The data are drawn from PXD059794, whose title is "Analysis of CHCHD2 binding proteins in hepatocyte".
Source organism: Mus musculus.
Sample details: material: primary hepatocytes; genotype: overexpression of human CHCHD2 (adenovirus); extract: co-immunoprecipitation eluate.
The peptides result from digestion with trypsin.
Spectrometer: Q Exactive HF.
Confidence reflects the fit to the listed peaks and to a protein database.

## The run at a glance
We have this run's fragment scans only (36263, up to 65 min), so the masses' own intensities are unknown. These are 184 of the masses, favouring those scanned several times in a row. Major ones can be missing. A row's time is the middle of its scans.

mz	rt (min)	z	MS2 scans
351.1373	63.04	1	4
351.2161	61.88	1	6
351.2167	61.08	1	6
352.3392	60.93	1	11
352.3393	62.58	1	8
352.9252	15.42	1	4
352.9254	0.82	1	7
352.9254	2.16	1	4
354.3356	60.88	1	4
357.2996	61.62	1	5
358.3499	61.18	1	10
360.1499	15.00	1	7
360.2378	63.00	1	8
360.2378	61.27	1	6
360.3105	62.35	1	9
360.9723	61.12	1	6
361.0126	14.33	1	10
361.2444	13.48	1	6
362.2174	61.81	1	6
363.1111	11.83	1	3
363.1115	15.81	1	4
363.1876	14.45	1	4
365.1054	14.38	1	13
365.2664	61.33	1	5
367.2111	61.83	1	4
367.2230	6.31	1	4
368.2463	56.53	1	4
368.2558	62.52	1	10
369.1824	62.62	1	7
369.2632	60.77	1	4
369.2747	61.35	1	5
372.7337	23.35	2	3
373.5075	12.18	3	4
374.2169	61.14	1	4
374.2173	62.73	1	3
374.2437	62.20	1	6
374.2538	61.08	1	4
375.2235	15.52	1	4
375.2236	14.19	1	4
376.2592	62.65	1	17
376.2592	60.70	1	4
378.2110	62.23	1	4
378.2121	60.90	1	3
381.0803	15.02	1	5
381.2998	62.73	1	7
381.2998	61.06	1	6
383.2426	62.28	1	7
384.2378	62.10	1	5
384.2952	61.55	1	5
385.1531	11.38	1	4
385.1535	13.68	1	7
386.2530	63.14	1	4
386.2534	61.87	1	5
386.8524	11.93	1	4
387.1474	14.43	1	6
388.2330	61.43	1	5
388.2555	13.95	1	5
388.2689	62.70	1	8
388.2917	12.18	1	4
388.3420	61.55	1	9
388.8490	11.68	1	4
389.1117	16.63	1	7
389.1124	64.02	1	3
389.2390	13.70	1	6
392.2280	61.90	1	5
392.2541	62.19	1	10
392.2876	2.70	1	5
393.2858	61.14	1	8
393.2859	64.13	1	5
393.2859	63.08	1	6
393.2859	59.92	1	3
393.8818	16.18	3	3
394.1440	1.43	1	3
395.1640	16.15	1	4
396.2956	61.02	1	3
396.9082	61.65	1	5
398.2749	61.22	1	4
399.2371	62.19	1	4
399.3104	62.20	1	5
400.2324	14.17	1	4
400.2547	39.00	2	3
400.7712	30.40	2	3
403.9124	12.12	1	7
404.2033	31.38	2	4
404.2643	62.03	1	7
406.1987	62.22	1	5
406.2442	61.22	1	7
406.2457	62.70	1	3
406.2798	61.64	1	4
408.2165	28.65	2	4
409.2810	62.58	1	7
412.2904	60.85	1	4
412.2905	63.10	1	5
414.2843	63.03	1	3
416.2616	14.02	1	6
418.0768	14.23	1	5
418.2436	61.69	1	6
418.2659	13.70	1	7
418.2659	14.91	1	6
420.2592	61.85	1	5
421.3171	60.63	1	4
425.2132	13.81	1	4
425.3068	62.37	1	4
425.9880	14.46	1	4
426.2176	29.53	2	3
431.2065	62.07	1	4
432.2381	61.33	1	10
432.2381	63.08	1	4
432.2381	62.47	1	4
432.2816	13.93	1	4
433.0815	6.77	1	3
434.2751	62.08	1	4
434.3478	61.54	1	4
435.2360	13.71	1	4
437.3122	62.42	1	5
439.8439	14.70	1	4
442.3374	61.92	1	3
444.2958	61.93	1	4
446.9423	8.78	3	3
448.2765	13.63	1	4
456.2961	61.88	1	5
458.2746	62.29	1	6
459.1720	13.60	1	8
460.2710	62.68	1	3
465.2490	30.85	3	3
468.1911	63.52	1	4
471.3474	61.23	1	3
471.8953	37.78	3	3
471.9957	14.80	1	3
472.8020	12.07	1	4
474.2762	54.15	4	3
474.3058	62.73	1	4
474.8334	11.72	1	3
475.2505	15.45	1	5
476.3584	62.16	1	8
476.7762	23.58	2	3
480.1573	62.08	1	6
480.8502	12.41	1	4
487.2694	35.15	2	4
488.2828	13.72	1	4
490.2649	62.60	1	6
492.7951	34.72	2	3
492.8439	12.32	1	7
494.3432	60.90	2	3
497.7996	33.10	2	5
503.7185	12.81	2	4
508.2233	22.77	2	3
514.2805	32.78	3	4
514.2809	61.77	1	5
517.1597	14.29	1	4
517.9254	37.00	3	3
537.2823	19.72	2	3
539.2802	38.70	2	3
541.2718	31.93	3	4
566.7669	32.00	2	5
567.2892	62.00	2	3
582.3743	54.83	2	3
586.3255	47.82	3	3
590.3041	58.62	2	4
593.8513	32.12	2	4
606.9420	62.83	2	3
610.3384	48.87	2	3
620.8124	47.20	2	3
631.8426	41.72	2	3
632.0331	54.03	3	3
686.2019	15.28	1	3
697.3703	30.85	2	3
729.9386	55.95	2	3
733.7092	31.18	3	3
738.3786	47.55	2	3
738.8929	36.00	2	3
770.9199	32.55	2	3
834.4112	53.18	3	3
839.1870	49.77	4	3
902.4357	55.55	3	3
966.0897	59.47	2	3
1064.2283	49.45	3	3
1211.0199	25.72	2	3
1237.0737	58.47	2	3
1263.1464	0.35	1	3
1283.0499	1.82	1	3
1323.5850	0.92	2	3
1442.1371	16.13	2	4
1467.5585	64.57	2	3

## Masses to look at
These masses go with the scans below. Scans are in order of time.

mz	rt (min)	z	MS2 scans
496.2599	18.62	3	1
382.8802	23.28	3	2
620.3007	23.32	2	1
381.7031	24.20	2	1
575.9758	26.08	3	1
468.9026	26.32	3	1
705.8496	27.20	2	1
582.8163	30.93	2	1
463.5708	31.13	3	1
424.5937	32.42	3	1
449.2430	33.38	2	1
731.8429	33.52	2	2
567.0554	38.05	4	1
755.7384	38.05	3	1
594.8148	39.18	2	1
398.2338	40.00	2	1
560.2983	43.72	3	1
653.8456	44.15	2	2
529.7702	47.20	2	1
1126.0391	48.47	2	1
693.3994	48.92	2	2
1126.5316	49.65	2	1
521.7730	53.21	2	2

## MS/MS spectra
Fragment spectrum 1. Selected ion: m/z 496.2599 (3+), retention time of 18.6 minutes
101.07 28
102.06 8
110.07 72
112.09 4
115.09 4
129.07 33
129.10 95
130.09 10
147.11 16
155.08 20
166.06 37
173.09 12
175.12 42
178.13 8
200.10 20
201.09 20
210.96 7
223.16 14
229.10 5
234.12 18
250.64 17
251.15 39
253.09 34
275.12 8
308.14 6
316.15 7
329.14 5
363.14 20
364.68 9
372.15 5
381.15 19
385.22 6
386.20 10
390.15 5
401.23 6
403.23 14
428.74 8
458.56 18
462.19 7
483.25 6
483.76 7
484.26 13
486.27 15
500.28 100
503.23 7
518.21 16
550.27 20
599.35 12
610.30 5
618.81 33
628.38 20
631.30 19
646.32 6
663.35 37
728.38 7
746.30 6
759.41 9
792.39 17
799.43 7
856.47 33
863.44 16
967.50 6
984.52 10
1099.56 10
Assigned peaks: imm Q 101.07 | imm H 110.07 | imm R-NH3 112.09 | y1 175.12 | a2 223.16 | internal PM 229.10 | y4++ 250.64 | b2 251.15 | internal HD 253.09 | internal HH 275.12 | b5++ 316.15 | b6++ 364.68 | internal HDQ 381.15 | y3-H2O 385.22 | y3-NH3 386.20 | internal HHD 390.15 | y3 403.23 | y7++ 428.74 | y11+++ 458.56 | y4-NH3 483.25 | y8-H2O++ 483.76 | y8-NH3++ 484.26 | y4 500.28 | b4 503.23 | internal HHDQ 518.21 | y10-NH3++ 610.30 | y10++ 618.81 | y5 628.38 | b5 631.30 | y6 759.41 | y7 856.47 | y8-NH3 967.50 | y8 984.52 | y9 1099.56
Plausible peptides:
1. IHHDQPMKPLDR (near certain)
Looks chimeric with: GAAELM[+15.9949]QQK, 2+, precursor 496.25. Ions: b2 129.07 | y1 147.11 | b3 200.10 | b4 329.14 | y4 550.27 | y5 663.35 | y6 792.39

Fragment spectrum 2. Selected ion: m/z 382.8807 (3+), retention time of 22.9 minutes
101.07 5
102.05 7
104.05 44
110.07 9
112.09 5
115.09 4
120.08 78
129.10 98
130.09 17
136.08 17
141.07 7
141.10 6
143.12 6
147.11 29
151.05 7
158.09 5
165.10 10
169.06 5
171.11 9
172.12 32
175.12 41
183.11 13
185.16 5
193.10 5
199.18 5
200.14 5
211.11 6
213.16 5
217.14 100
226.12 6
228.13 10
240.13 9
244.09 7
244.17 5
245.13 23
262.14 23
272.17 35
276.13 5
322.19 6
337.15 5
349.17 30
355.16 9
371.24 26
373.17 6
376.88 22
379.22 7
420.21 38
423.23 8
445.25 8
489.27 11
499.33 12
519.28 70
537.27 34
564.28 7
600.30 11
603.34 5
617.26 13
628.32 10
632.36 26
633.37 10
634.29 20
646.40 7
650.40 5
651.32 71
Assigned peaks: imm Q 101.07 | a1 102.05 | imm R-NH3 112.09 | imm F 120.08 | y1-NH3 158.09 | y1 175.12 | b2-H2O 240.13 | y2 272.17 | b3-H2O 355.16 | y3 371.24 | b3 373.17 | precursor-H2O+++ 376.88 | y6-NH3++ 379.22 | y7++ 445.25 | y4 499.33 | y5 646.40
Plausible peptides:
1. EKDQFKVPR (near certain)

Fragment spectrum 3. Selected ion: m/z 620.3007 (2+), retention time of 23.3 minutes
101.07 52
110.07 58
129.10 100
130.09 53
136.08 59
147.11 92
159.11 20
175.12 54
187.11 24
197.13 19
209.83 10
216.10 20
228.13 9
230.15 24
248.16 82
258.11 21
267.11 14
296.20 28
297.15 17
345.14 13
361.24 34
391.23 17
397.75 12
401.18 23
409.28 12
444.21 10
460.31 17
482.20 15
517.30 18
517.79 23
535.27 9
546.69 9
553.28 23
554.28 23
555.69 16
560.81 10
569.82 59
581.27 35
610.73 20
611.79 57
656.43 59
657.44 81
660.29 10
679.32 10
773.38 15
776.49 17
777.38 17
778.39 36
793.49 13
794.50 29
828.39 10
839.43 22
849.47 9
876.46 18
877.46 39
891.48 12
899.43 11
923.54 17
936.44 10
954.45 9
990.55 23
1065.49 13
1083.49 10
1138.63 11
Assigned peaks: imm Y 136.08 | y1 175.12 | b3 401.18 | precursor-NH3++ 611.79 | b6 660.29 | b7 773.38 | y7 839.43 | b8 936.44 | y8 954.45 | b9 1065.49 | y9 1083.49
Plausible peptides:
1. REDSATLYER (near certain)
Looks chimeric with: VSQEHPVVLTK, 2+, precursor 618.85. Ions: y1 147.11 | b2 187.11 | y2 248.16 | y3 361.24 | b4 444.21 | y4 460.31 | b5 581.27 | y6 656.43 | y7 793.49 | b8 876.46

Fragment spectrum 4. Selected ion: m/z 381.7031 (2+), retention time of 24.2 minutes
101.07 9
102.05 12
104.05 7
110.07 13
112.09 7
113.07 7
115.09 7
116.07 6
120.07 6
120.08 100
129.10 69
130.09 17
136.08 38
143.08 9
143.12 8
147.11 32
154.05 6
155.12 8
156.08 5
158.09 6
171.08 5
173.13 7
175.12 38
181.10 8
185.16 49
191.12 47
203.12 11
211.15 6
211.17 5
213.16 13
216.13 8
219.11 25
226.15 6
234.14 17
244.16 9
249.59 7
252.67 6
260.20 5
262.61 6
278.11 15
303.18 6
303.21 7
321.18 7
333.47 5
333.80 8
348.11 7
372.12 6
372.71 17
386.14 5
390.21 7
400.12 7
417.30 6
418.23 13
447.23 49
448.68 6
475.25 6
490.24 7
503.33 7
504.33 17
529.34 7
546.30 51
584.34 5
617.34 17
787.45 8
Assigned peaks: imm E 102.05 | y1-H2O 129.10 | y1-NH3 130.09 | y1 147.11 | b2 216.13 | y2 234.14 | y3 321.18 | y4 418.23
Plausible peptides:
1. KSEPSSK (likely)
2. SKESSPK (long shot)

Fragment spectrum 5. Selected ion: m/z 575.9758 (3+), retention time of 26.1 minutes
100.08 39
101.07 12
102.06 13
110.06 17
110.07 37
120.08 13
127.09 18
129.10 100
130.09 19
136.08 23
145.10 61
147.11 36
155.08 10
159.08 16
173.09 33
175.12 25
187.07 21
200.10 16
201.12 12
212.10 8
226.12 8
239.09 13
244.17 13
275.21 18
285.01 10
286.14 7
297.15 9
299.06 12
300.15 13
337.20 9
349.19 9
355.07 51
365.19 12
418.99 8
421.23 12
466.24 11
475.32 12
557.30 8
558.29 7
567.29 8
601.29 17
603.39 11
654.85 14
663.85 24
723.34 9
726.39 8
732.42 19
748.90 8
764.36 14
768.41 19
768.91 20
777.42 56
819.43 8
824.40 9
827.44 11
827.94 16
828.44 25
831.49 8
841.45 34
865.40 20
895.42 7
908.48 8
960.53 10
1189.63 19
Assigned peaks: imm Q 101.07 | imm E 102.06 | imm H 110.07 | y1-H2O 129.10 | y1-NH3 130.09 | a2 145.10 | y1 147.11 | b2-H2O 155.08 | internal TG 159.08 | b2 173.09 | internal SL 201.12 | b3-H2O 212.10 | y2 275.21 | internal GGLH 365.19 | y4 475.32 | y5 603.39 | y11-H2O++ 654.85 | y11++ 663.85 | y6 732.42 | y13++ 748.90 | y14-H2O++ 768.41 | y14-NH3++ 768.91 | y14++ 777.42 | y15-NH3++ 819.43 | y15++ 827.94 | y15++ M+1 828.44 | y7 831.49 | b9 895.42 | y8 960.53 | y10 1189.63
Plausible peptides:
1. ATGGLHTQEVEQSLKK (near certain)

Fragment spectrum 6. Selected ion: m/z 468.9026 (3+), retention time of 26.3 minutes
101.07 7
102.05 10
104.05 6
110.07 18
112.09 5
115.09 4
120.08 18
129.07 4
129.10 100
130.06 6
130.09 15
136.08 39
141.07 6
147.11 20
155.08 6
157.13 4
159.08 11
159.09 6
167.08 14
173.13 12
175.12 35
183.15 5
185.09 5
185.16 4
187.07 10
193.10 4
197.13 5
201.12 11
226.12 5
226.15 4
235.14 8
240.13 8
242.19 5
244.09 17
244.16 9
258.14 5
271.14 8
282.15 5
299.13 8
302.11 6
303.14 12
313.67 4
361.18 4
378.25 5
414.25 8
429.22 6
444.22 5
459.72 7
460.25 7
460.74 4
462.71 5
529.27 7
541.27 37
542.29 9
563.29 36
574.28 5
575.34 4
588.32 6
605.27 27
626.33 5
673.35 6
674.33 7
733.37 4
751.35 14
Assigned peaks: imm E 102.05 | imm M 104.05 | imm R-NH3 112.09 | imm W 159.09 | y1 175.12 | b2-H2O 240.13 | b2 258.14 | y5-CH4SO++ 271.14 | y5++ 303.14 | y3 361.18 | b3 444.22 | y5-CH4SO 541.27 | y9++ 574.28 | y5 605.27 | y6 733.37
Plausible peptides:
1. KEWDLKPM[+15.9949]ADR (near certain)

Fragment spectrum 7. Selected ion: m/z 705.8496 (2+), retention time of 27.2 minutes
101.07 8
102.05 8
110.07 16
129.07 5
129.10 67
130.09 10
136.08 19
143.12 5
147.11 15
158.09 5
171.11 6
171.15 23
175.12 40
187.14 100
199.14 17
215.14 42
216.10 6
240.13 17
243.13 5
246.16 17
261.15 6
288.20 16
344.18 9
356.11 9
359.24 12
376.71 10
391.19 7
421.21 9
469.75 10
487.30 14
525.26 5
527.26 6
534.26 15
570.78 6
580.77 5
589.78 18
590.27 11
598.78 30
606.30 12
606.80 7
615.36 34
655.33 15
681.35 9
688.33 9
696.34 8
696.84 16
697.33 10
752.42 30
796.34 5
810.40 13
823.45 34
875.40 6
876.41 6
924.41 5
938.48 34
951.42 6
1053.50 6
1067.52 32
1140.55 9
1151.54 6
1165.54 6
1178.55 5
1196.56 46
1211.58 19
Assigned peaks: imm Q 101.07 | imm E 102.05 | imm H 110.07 | y1-NH3 158.09 | y1 175.12 | a2 187.14 | b2 215.14 | internal LE 243.13 | y2 246.16 | b3 344.18 | y3 359.24 | y6++ 376.71 | y8++ 469.75 | y4 487.30 | y9-H2O++ 525.26 | y9++ 534.26 | y10-H2O++ 589.78 | y10-NH3++ 590.27 | y10++ 598.78 | y5 615.36 | y11++ 655.33 | precursor-H2O++ 696.84 | precursor-NH3++ 697.33 | y6 752.42 | b7 796.34 | y7 823.45 | b8 924.41 | y8 938.48 | y9 1067.52 | b10 1165.54 | y10-H2O 1178.55 | y10 1196.56
Plausible peptides:
1. TLEEDAHQQIAR (near certain)

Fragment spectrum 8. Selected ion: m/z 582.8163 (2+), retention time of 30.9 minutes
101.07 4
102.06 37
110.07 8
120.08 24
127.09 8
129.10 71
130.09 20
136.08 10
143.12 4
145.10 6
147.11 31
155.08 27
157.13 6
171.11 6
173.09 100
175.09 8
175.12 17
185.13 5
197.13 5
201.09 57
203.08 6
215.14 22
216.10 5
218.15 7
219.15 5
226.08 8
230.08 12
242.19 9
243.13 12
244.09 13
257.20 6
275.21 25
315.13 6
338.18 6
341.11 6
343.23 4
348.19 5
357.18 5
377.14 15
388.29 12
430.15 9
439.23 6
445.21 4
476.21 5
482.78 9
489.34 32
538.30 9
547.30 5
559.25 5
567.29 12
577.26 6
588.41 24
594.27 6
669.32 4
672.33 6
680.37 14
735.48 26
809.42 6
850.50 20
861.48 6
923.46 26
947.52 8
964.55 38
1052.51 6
Assigned peaks: imm E 102.06 | imm F 120.08 | y1-H2O 129.10 | y1-NH3 130.09 | y1 147.11 | a2 173.09 | b2 201.09 | y2-H2O 257.20 | y2 275.21 | b3 315.13 | internal FVT 348.19 | y8++ 482.78 | y9-H2O++ 538.30 | y9++ 547.30 | y7 850.50 | y8-NH3 947.52 | y8 964.55
Plausible peptides:
1. AENEFVTVKK (near certain)

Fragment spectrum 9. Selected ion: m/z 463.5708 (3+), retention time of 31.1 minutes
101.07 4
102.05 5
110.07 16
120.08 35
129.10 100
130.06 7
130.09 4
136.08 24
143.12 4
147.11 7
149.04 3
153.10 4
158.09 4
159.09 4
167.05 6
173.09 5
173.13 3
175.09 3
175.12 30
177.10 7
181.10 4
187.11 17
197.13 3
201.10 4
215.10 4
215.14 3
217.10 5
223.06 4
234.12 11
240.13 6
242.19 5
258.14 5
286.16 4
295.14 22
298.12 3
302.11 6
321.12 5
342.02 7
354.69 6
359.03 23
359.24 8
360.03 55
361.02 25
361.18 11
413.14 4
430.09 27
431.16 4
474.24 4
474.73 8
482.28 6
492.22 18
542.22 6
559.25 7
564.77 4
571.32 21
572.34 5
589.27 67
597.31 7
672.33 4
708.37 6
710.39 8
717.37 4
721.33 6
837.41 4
Against scan 6, this peptide measures about 16.00 Da lighter. Recurring here: that scan's b2, y1 and y3. Moved by the same mass, divided by the ion's charge: scan 6's y5 to 589.27, y5++ to 295.14, y6 to 717.37.
Assigned peaks: imm E 102.05 | y1-NH3 158.09 | imm W 159.09 | y1 175.12 | y3++ 181.10 | b2-H2O 240.13 | b2 258.14 | y5++ 295.14 | y3 361.18 | internal EWD-H2O 413.14 | internal EWD 431.16 | y4 492.22 | b4-NH3 542.22 | b4 559.25 | y5 589.27 | b5 672.33 | y6 717.37
Plausible peptides:
1. KEWDLKPMADR (near certain)
Looks chimeric with: NFYQEHPDLAR, 3+, precursor 463.89. Ions: y3 359.24 | y5 571.32 | y6 708.37 | y7 837.41

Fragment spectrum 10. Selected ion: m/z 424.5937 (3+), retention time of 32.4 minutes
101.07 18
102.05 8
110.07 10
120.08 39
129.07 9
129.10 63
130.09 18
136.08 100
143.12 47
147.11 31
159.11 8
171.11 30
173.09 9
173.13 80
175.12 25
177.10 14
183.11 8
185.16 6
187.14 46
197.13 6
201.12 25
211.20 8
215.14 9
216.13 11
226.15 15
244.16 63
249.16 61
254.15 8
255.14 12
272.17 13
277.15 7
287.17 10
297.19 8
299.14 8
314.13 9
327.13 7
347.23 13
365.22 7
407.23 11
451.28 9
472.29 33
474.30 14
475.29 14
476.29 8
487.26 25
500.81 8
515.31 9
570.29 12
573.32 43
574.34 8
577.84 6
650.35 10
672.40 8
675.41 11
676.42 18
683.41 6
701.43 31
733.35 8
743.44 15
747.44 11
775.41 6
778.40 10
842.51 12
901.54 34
Assigned peaks: -
Plausible peptides: unassigned

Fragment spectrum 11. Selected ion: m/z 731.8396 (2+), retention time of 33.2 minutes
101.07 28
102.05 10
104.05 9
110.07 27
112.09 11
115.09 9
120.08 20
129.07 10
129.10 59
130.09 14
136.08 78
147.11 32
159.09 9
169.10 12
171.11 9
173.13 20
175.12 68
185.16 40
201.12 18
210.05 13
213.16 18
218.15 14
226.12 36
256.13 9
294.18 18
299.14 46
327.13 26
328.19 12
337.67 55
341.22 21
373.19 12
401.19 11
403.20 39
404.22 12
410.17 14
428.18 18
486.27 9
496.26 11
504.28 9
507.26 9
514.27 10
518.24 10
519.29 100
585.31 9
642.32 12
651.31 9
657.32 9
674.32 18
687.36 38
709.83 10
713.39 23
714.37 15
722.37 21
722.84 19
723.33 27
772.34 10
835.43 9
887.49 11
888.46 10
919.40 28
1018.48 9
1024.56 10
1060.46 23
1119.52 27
Assigned peaks: -
Plausible peptides: not identified

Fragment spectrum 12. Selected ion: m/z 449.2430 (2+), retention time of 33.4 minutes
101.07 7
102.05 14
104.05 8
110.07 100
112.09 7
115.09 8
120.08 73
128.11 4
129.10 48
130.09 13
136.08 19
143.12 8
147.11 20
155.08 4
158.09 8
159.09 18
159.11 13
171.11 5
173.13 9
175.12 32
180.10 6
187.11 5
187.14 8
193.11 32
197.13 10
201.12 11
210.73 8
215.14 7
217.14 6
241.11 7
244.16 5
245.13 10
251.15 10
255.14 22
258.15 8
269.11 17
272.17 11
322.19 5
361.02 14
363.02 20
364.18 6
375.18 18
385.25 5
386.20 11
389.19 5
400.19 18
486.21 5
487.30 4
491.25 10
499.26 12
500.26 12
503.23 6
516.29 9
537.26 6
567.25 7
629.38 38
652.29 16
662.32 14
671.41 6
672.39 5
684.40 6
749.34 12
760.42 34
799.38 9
Assigned peaks: imm M 104.05 | imm H 110.07 | imm R-NH3 112.09 | y1-NH3 158.09 | y1 175.12 | a2 241.11 | y2-NH3 255.14 | b2 269.11 | y2 272.17 | b3-H2O 364.18 | y3 385.25 | y4 516.29 | y5 629.38 | y6 760.42
Plausible peptides:
1. HMLMLPR (near certain)

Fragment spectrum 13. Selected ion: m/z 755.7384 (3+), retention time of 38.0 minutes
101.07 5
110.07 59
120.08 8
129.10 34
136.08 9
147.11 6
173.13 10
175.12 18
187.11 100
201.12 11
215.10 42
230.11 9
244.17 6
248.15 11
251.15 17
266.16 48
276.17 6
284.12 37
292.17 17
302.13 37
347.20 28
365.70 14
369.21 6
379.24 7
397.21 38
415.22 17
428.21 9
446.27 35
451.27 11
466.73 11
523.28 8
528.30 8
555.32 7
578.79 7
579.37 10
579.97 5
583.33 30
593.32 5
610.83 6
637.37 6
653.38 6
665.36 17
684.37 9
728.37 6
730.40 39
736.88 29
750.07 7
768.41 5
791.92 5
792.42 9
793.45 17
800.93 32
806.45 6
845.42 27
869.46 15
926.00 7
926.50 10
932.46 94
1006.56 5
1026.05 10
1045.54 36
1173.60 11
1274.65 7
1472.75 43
Assigned peaks: imm Q 101.07 | imm H 110.07 | imm F 120.08 | internal SL-CO 173.13 | y1 175.12 | a2 187.11 | internal SL 201.12 | b2 215.10 | internal TQ 230.11 | internal LH 251.15 | internal HK 266.16 | y2 276.17 | b3-H2O 284.12 | y5++ 292.17 | b3 302.13 | y3 347.20 | y6++ 365.70 | internal LHK 379.24 | b4-H2O 397.21 | b4 415.22 | internal PTTQ 428.21 | y4 446.27 | internal SLLH 451.27 | y8++ 466.73 | y9++ 523.28 | b5 528.30 | y10-NH3++ 578.79 | y5 583.33 | b11++ 610.83 | a6 637.37 | b6 665.36 | y18+++ 684.37 | y13-NH3++ 728.37 | y6 730.40 | y13++ 736.88 | precursor-NH3+++ 750.07 | b14++ 768.41 | y14-H2O++ 791.92 | y14-NH3++ 792.42 | b7 793.45 | y14++ 800.93 | y7 845.42 | y15++ 869.46 | y16++ 926.00 | y16++ M+1 926.50 | y8 932.46 | y18++ 1026.05 | y9 1045.54 | y10 1173.60 | y11 1274.65 | y13 1472.75
Plausible peptides:
1. DVSLLHKPTTQISDFHVATR (near certain)

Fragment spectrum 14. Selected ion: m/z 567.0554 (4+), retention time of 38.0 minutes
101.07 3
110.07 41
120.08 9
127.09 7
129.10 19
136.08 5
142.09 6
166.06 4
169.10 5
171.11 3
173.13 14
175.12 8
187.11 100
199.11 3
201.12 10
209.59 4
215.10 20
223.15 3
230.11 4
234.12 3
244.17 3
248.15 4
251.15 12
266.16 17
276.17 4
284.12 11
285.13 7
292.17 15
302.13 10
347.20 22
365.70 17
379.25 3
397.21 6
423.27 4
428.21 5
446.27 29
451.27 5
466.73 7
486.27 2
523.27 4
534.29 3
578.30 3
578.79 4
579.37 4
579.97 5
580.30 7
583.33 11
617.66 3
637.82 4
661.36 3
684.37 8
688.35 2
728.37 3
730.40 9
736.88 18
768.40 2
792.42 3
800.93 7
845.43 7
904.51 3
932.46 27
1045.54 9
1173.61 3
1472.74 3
Same neutral mass as scan 13, in a different charge state and at about the same time. Shared peaks include scan 13's y8++, y9, y9++, y10, y13, y13++, y14++ and y18+++.
Assigned peaks: imm Q 101.07 | imm H 110.07 | imm F 120.08 | internal VA 171.11 | internal SL-CO 173.13 | y1 175.12 | a2 187.11 | internal PT 199.11 | internal SL 201.12 | b2 215.10 | internal LH-CO 223.15 | internal TQ 230.11 | internal LH 251.15 | internal HK 266.16 | y2 276.17 | b3-H2O 284.12 | internal FH 285.13 | y5++ 292.17 | b3 302.13 | y3 347.20 | y6++ 365.70 | internal LHK 379.25 | b4-H2O 397.21 | internal PTTQ 428.21 | y4 446.27 | internal SLLH 451.27 | y8++ 466.73 | y9++ 523.27 | y14+++ 534.29 | y10-H2O++ 578.30 | y10-NH3++ 578.79 | y15+++ 579.97 | y5 583.33 | y16+++ 617.66 | y11++ 637.82 | y18+++ 684.37 | y12++ 688.35 | y13-NH3++ 728.37 | y6 730.40 | y13++ 736.88 | b14++ 768.40 | y14-NH3++ 792.42 | y14++ 800.93 | y7 845.43 | y8 932.46 | y9 1045.54 | y10 1173.61 | y13 1472.74
Plausible peptides:
1. DVSLLHKPTTQISDFHVATR (near certain)

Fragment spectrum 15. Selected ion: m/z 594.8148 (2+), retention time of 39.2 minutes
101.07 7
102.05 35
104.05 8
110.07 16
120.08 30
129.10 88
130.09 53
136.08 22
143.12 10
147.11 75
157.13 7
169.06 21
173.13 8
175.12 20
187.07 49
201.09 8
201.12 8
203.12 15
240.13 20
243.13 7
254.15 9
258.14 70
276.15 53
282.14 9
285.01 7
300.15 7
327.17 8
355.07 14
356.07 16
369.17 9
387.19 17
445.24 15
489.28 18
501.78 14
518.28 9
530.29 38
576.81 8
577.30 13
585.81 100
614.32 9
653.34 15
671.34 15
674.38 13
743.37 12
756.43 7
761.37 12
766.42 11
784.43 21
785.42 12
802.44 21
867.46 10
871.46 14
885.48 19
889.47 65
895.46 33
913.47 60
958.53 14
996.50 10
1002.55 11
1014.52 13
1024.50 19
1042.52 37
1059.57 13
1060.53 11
Assigned peaks: imm Q 101.07 | a1 102.05 | y1-H2O 129.10 | y1-NH3 130.09 | y1 147.11 | b2-H2O 240.13 | internal EI 243.13 | b2 258.14 | y2 276.15 | b5-H2O++ 327.17 | b3-H2O 369.17 | b3 387.19 | y4 518.28 | y8++ 530.29 | precursor-H2O++ 585.81 | b5-H2O 653.34 | b5 671.34 | y6-H2O 784.43 | y6 802.44 | a7 885.48 | b7-H2O 895.46 | b7 913.47 | a8 1014.52 | b8-H2O 1024.50 | b8 1042.52 | y8 1059.57
Plausible peptides:
1. EKERQEIEK (toss-up)
2. EKERQIEEK (long shot)

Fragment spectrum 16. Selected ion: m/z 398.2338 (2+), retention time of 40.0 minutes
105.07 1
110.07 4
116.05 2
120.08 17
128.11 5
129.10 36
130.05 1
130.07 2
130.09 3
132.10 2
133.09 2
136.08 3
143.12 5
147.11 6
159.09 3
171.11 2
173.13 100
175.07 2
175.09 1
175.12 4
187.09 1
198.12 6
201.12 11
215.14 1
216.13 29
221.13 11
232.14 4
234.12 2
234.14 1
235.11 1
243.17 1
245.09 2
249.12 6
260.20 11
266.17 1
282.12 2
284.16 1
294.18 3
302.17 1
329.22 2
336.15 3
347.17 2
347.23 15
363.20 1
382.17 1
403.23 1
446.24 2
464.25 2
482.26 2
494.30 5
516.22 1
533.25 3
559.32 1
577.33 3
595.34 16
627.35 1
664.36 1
Assigned peaks: imm F 120.08 | y1 132.10 | a2 173.13 | internal SK-H2O 198.12 | b2 201.12 | internal IT 215.14 | internal SK 216.13 | internal TF-CO 221.13 | internal FS 235.11 | y2-NH3 243.17 | internal TF 249.12 | y2 260.20 | b3-H2O 284.16 | b3 302.17 | y3-H2O 329.22 | internal TFS 336.15 | y3 347.23 | internal FSK 363.20 | internal TFSK 464.25 | y4 494.30 | y5-H2O 577.33 | y5 595.34
Plausible peptides:
1. SITFSKL (likely)

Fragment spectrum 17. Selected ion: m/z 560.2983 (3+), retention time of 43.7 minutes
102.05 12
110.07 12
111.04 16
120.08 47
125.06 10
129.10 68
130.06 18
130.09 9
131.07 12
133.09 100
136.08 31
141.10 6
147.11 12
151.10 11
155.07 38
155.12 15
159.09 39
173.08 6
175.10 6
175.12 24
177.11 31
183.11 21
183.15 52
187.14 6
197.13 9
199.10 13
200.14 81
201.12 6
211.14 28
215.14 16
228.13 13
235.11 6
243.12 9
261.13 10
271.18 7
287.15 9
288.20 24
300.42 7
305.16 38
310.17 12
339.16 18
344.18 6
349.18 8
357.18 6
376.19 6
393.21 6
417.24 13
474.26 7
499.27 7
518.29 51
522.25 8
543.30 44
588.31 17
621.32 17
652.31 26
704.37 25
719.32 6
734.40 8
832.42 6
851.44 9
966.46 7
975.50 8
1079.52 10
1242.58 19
Assigned peaks: imm E 102.05 | imm F 120.08 | imm W 159.09 | y1 175.12 | y2-NH3 271.18 | y2 288.20 | internal TEL 344.18 | y3 417.24 | y4 518.29 | y5 704.37 | y6 851.44 | y7 966.46 | b8 975.50
Plausible peptides:
1. LKDKEVDFWTELR (near certain)

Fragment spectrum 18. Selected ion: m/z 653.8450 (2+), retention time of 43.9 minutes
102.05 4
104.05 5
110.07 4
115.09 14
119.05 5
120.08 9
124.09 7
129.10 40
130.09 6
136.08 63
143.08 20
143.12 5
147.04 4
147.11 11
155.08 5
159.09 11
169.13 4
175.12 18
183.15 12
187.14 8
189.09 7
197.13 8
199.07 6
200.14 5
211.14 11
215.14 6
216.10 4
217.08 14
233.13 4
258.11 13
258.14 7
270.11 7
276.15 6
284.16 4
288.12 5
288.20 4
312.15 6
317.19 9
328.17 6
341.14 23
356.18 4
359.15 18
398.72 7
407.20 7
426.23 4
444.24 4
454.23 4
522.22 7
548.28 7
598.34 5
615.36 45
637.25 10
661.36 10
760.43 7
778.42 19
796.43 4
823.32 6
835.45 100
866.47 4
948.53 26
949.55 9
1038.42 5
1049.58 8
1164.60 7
Assigned peaks: imm M 104.05 | a2 115.09 | imm Y 136.08 | b2 143.08 | internal PV-CO 169.13 | y1 175.12 | internal TI-CO 187.14 | internal DT-CO 189.09 | internal PV 197.13 | internal DT-H2O 199.07 | internal TI 215.14 | internal DT 217.08 | b3 258.11 | internal ADT-H2O 270.11 | internal ADT 288.12 | y2 288.20 | internal PVM 328.17 | b4-H2O 341.14 | b4 359.15 | b5-H2O 454.23 | y5-NH3 598.34 | y5 615.36 | y6 778.42 | y7 835.45 | y8 948.53 | y9 1049.58 | y10 1164.60
Plausible peptides:
1. AADTIGYPVMIR (near certain)

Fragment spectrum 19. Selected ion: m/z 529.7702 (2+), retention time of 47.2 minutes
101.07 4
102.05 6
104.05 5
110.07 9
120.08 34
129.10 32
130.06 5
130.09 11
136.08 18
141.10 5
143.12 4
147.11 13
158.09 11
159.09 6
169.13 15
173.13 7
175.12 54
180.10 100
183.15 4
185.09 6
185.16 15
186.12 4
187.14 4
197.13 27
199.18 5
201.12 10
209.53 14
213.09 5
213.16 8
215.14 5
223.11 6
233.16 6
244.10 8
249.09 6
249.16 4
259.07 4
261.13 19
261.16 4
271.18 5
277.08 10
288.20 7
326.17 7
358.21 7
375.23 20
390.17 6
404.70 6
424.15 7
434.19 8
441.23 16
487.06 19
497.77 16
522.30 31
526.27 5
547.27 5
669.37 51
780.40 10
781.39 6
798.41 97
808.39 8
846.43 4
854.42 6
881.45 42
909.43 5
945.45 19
Assigned peaks: imm E 102.05 | imm M 104.05 | imm F 120.08 | y1-NH3 158.09 | internal SL-CO 173.13 | y1 175.12 | b2-CH4SO 197.13 | internal SL 201.12 | internal M[+15.9949]E-CO 249.09 | internal M[+15.9949]E-H2O 259.07 | b2 261.13 | y2-NH3 271.18 | internal M[+15.9949]E 277.08 | y2 288.20 | b3-CH4SO 326.17 | y3-NH3 358.21 | y3 375.23 | b3 390.17 | internal M[+15.9949]EF 424.15 | precursor-CH4SO++ 497.77 | y4 522.30 | y5 669.37 | y6-H2O 780.40 | y6-NH3 781.39 | y6 798.41 | y7-CH4SO 881.45 | y7 945.45
Plausible peptides:
1. IM[+15.9949]EFFSLR (near certain)

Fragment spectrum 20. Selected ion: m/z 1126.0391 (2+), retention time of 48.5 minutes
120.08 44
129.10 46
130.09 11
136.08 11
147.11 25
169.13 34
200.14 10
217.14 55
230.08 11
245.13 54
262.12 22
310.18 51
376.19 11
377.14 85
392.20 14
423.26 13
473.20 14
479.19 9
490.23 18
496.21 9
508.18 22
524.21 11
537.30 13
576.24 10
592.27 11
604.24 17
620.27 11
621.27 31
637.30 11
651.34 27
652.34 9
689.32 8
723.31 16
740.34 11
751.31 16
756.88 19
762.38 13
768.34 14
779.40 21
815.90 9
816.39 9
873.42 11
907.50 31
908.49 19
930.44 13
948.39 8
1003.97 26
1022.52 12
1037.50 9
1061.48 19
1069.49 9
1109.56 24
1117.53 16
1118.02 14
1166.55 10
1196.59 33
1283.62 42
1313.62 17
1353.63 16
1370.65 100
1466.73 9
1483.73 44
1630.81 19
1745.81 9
Assigned peaks: imm F 120.08 | y1-H2O 129.10 | y1-NH3 130.09 | imm Y 136.08 | y1 147.11 | a2 217.14 | internal ND 230.08 | b2 245.13 | internal FN 262.12 | y2 310.18 | internal DFL 376.19 | internal FND 377.14 | b3 392.20 | y3 423.26 | internal NDFL 490.23 | internal MFND 508.18 | internal FNDF 524.21 | y4 537.30 | b5-NH3 604.24 | b5 621.27 | y5 651.34 | a6 740.34 | b6-NH3 751.31 | y6-NH3 762.38 | b6 768.34 | y6 779.40 | y14++ 815.90 | y15++ 873.42 | y7 907.50 | y16++ 930.44 | y17++ 1003.97 | y8 1022.52 | y18++ 1069.49 | y9 1109.56 | precursor-NH3++ 1117.53 | y10 1196.59 | y11 1283.62 | y12-NH3 1353.63 | y12 1370.65 | y13 1483.73 | y14 1630.81
Plausible peptides:
1. LMFNDFLSSSSDKQNNLYK (near certain)

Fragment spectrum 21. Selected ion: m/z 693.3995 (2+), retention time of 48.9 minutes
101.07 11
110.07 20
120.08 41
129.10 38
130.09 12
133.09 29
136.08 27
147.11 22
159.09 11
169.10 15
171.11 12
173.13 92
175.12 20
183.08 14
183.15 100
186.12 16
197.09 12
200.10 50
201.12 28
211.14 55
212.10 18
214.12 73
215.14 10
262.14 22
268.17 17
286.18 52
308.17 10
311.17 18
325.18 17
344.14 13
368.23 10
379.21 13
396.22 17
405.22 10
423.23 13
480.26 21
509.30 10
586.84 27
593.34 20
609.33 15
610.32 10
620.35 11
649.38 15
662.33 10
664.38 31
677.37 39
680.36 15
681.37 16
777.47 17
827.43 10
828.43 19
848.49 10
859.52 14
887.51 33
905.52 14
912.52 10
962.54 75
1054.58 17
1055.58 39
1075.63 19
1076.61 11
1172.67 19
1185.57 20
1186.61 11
Assigned peaks: imm H 110.07 | y2-H2O 171.11 | a2 186.12 | b2-NH3 197.09 | b2 214.12 | y3-H2O 268.17 | y3 286.18 | b3 311.17 | internal NPL 325.18 | internal ALGH 379.21 | y4-H2O 405.22 | y4 423.23 | y5 480.26 | internal PLGGAI 509.30 | y13++ 586.84 | y6 593.34 | b7 609.33 | y7 664.38 | y8 777.47 | y9 848.49 | y10 905.52 | y11 962.54 | y12 1075.63 | y13 1172.67
Plausible peptides:
1. VNPLGGAIALGHPLG (near certain)

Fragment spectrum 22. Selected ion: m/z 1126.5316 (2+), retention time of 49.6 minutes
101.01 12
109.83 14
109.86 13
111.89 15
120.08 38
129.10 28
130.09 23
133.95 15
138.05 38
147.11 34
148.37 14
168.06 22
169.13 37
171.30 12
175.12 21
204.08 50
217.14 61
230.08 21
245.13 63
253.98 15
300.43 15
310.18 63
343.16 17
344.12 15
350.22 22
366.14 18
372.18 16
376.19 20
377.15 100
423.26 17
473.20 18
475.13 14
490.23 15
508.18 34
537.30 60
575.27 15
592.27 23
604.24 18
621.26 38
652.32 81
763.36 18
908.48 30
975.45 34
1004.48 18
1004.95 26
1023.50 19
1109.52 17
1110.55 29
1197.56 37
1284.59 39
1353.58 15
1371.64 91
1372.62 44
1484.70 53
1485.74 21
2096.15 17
Against scan 20, the neutral mass is about 0.99 Da heavier. Recurring here: that scan's b2, b5, y1, y2, y3 and y4. Shifted by that mass: scan 20's y5 to 652.32, y7 to 908.48, y8 to 1023.50, y9 to 1110.55, y10 to 1197.56.
Assigned peaks: imm F 120.08 | y1-H2O 129.10 | y1-NH3 130.09 | y1 147.11 | a2 217.14 | internal ND 230.08 | b2 245.13 | y2 310.18 | internal N[+0.9840]NL 343.16 | internal DKQ 372.18 | internal DFL 376.19 | internal FND 377.15 | y3 423.26 | internal NDFL 490.23 | internal MFND 508.18 | y4 537.30 | b5-NH3 604.24 | b5 621.26 | y5 652.32 | y6-NH3 763.36 | y7 908.48 | y17++ 1004.48 | y8 1023.50 | y9 1110.55 | y10 1197.56 | y11 1284.59 | y12 1371.64 | y13 1484.70
Plausible peptides:
1. LMFNDFLSSSSDKQN[+0.9840]NLYK (very likely)

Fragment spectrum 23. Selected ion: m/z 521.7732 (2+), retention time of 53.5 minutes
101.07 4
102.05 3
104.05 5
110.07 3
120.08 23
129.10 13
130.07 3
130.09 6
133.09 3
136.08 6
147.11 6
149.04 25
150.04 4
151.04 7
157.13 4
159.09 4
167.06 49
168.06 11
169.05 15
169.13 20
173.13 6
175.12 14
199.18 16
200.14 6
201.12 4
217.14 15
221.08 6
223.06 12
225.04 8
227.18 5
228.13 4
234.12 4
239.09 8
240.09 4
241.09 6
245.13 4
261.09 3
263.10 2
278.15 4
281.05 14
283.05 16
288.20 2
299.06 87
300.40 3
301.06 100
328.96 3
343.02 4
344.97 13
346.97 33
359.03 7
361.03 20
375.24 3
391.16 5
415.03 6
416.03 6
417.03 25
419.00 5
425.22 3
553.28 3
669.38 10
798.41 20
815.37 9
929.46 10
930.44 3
Relative to scan 19, the neutral mass is about 15.99 Da lighter. Shared peaks include that scan's y1, y2, y3, y5 and y6. Shifted by that mass: scan 19's b2 to 245.13, y7 to 929.46.
Assigned peaks: imm E 102.05 | imm M 104.05 | imm F 120.08 | y1 175.12 | a2 217.14 | b2 245.13 | y2 288.20 | y3 375.24 | y5 669.38 | y6 798.41 | y7 929.46
Plausible peptides:
1. IMEFFSLR (very likely)

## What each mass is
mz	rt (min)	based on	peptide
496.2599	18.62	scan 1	IHHDQPMKPLDR
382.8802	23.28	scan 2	EKDQFKVPR
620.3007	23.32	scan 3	REDSATLYER
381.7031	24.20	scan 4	KSEPSSK (uncertain)
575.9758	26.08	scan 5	ATGGLHTQEVEQSLKK
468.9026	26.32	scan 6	KEWDLKPM[+15.9949]ADR
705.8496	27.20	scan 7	TLEEDAHQQIAR
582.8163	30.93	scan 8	AENEFVTVKK
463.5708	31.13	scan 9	KEWDLKPMADR
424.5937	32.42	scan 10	no label
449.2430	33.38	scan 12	HMLMLPR
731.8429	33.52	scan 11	no label
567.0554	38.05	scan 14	DVSLLHKPTTQISDFHVATR
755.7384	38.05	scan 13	DVSLLHKPTTQISDFHVATR
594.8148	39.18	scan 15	EKERQEIEK (uncertain)
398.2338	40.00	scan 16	SITFSKL (uncertain)
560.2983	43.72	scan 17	LKDKEVDFWTELR
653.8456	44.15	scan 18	AADTIGYPVMIR
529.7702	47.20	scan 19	IM[+15.9949]EFFSLR
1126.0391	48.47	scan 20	LMFNDFLSSSSDKQNNLYK
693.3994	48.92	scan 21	VNPLGGAIALGHPLG
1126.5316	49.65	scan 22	LMFNDFLSSSSDKQN[+0.9840]NLYK
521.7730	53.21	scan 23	IMEFFSLR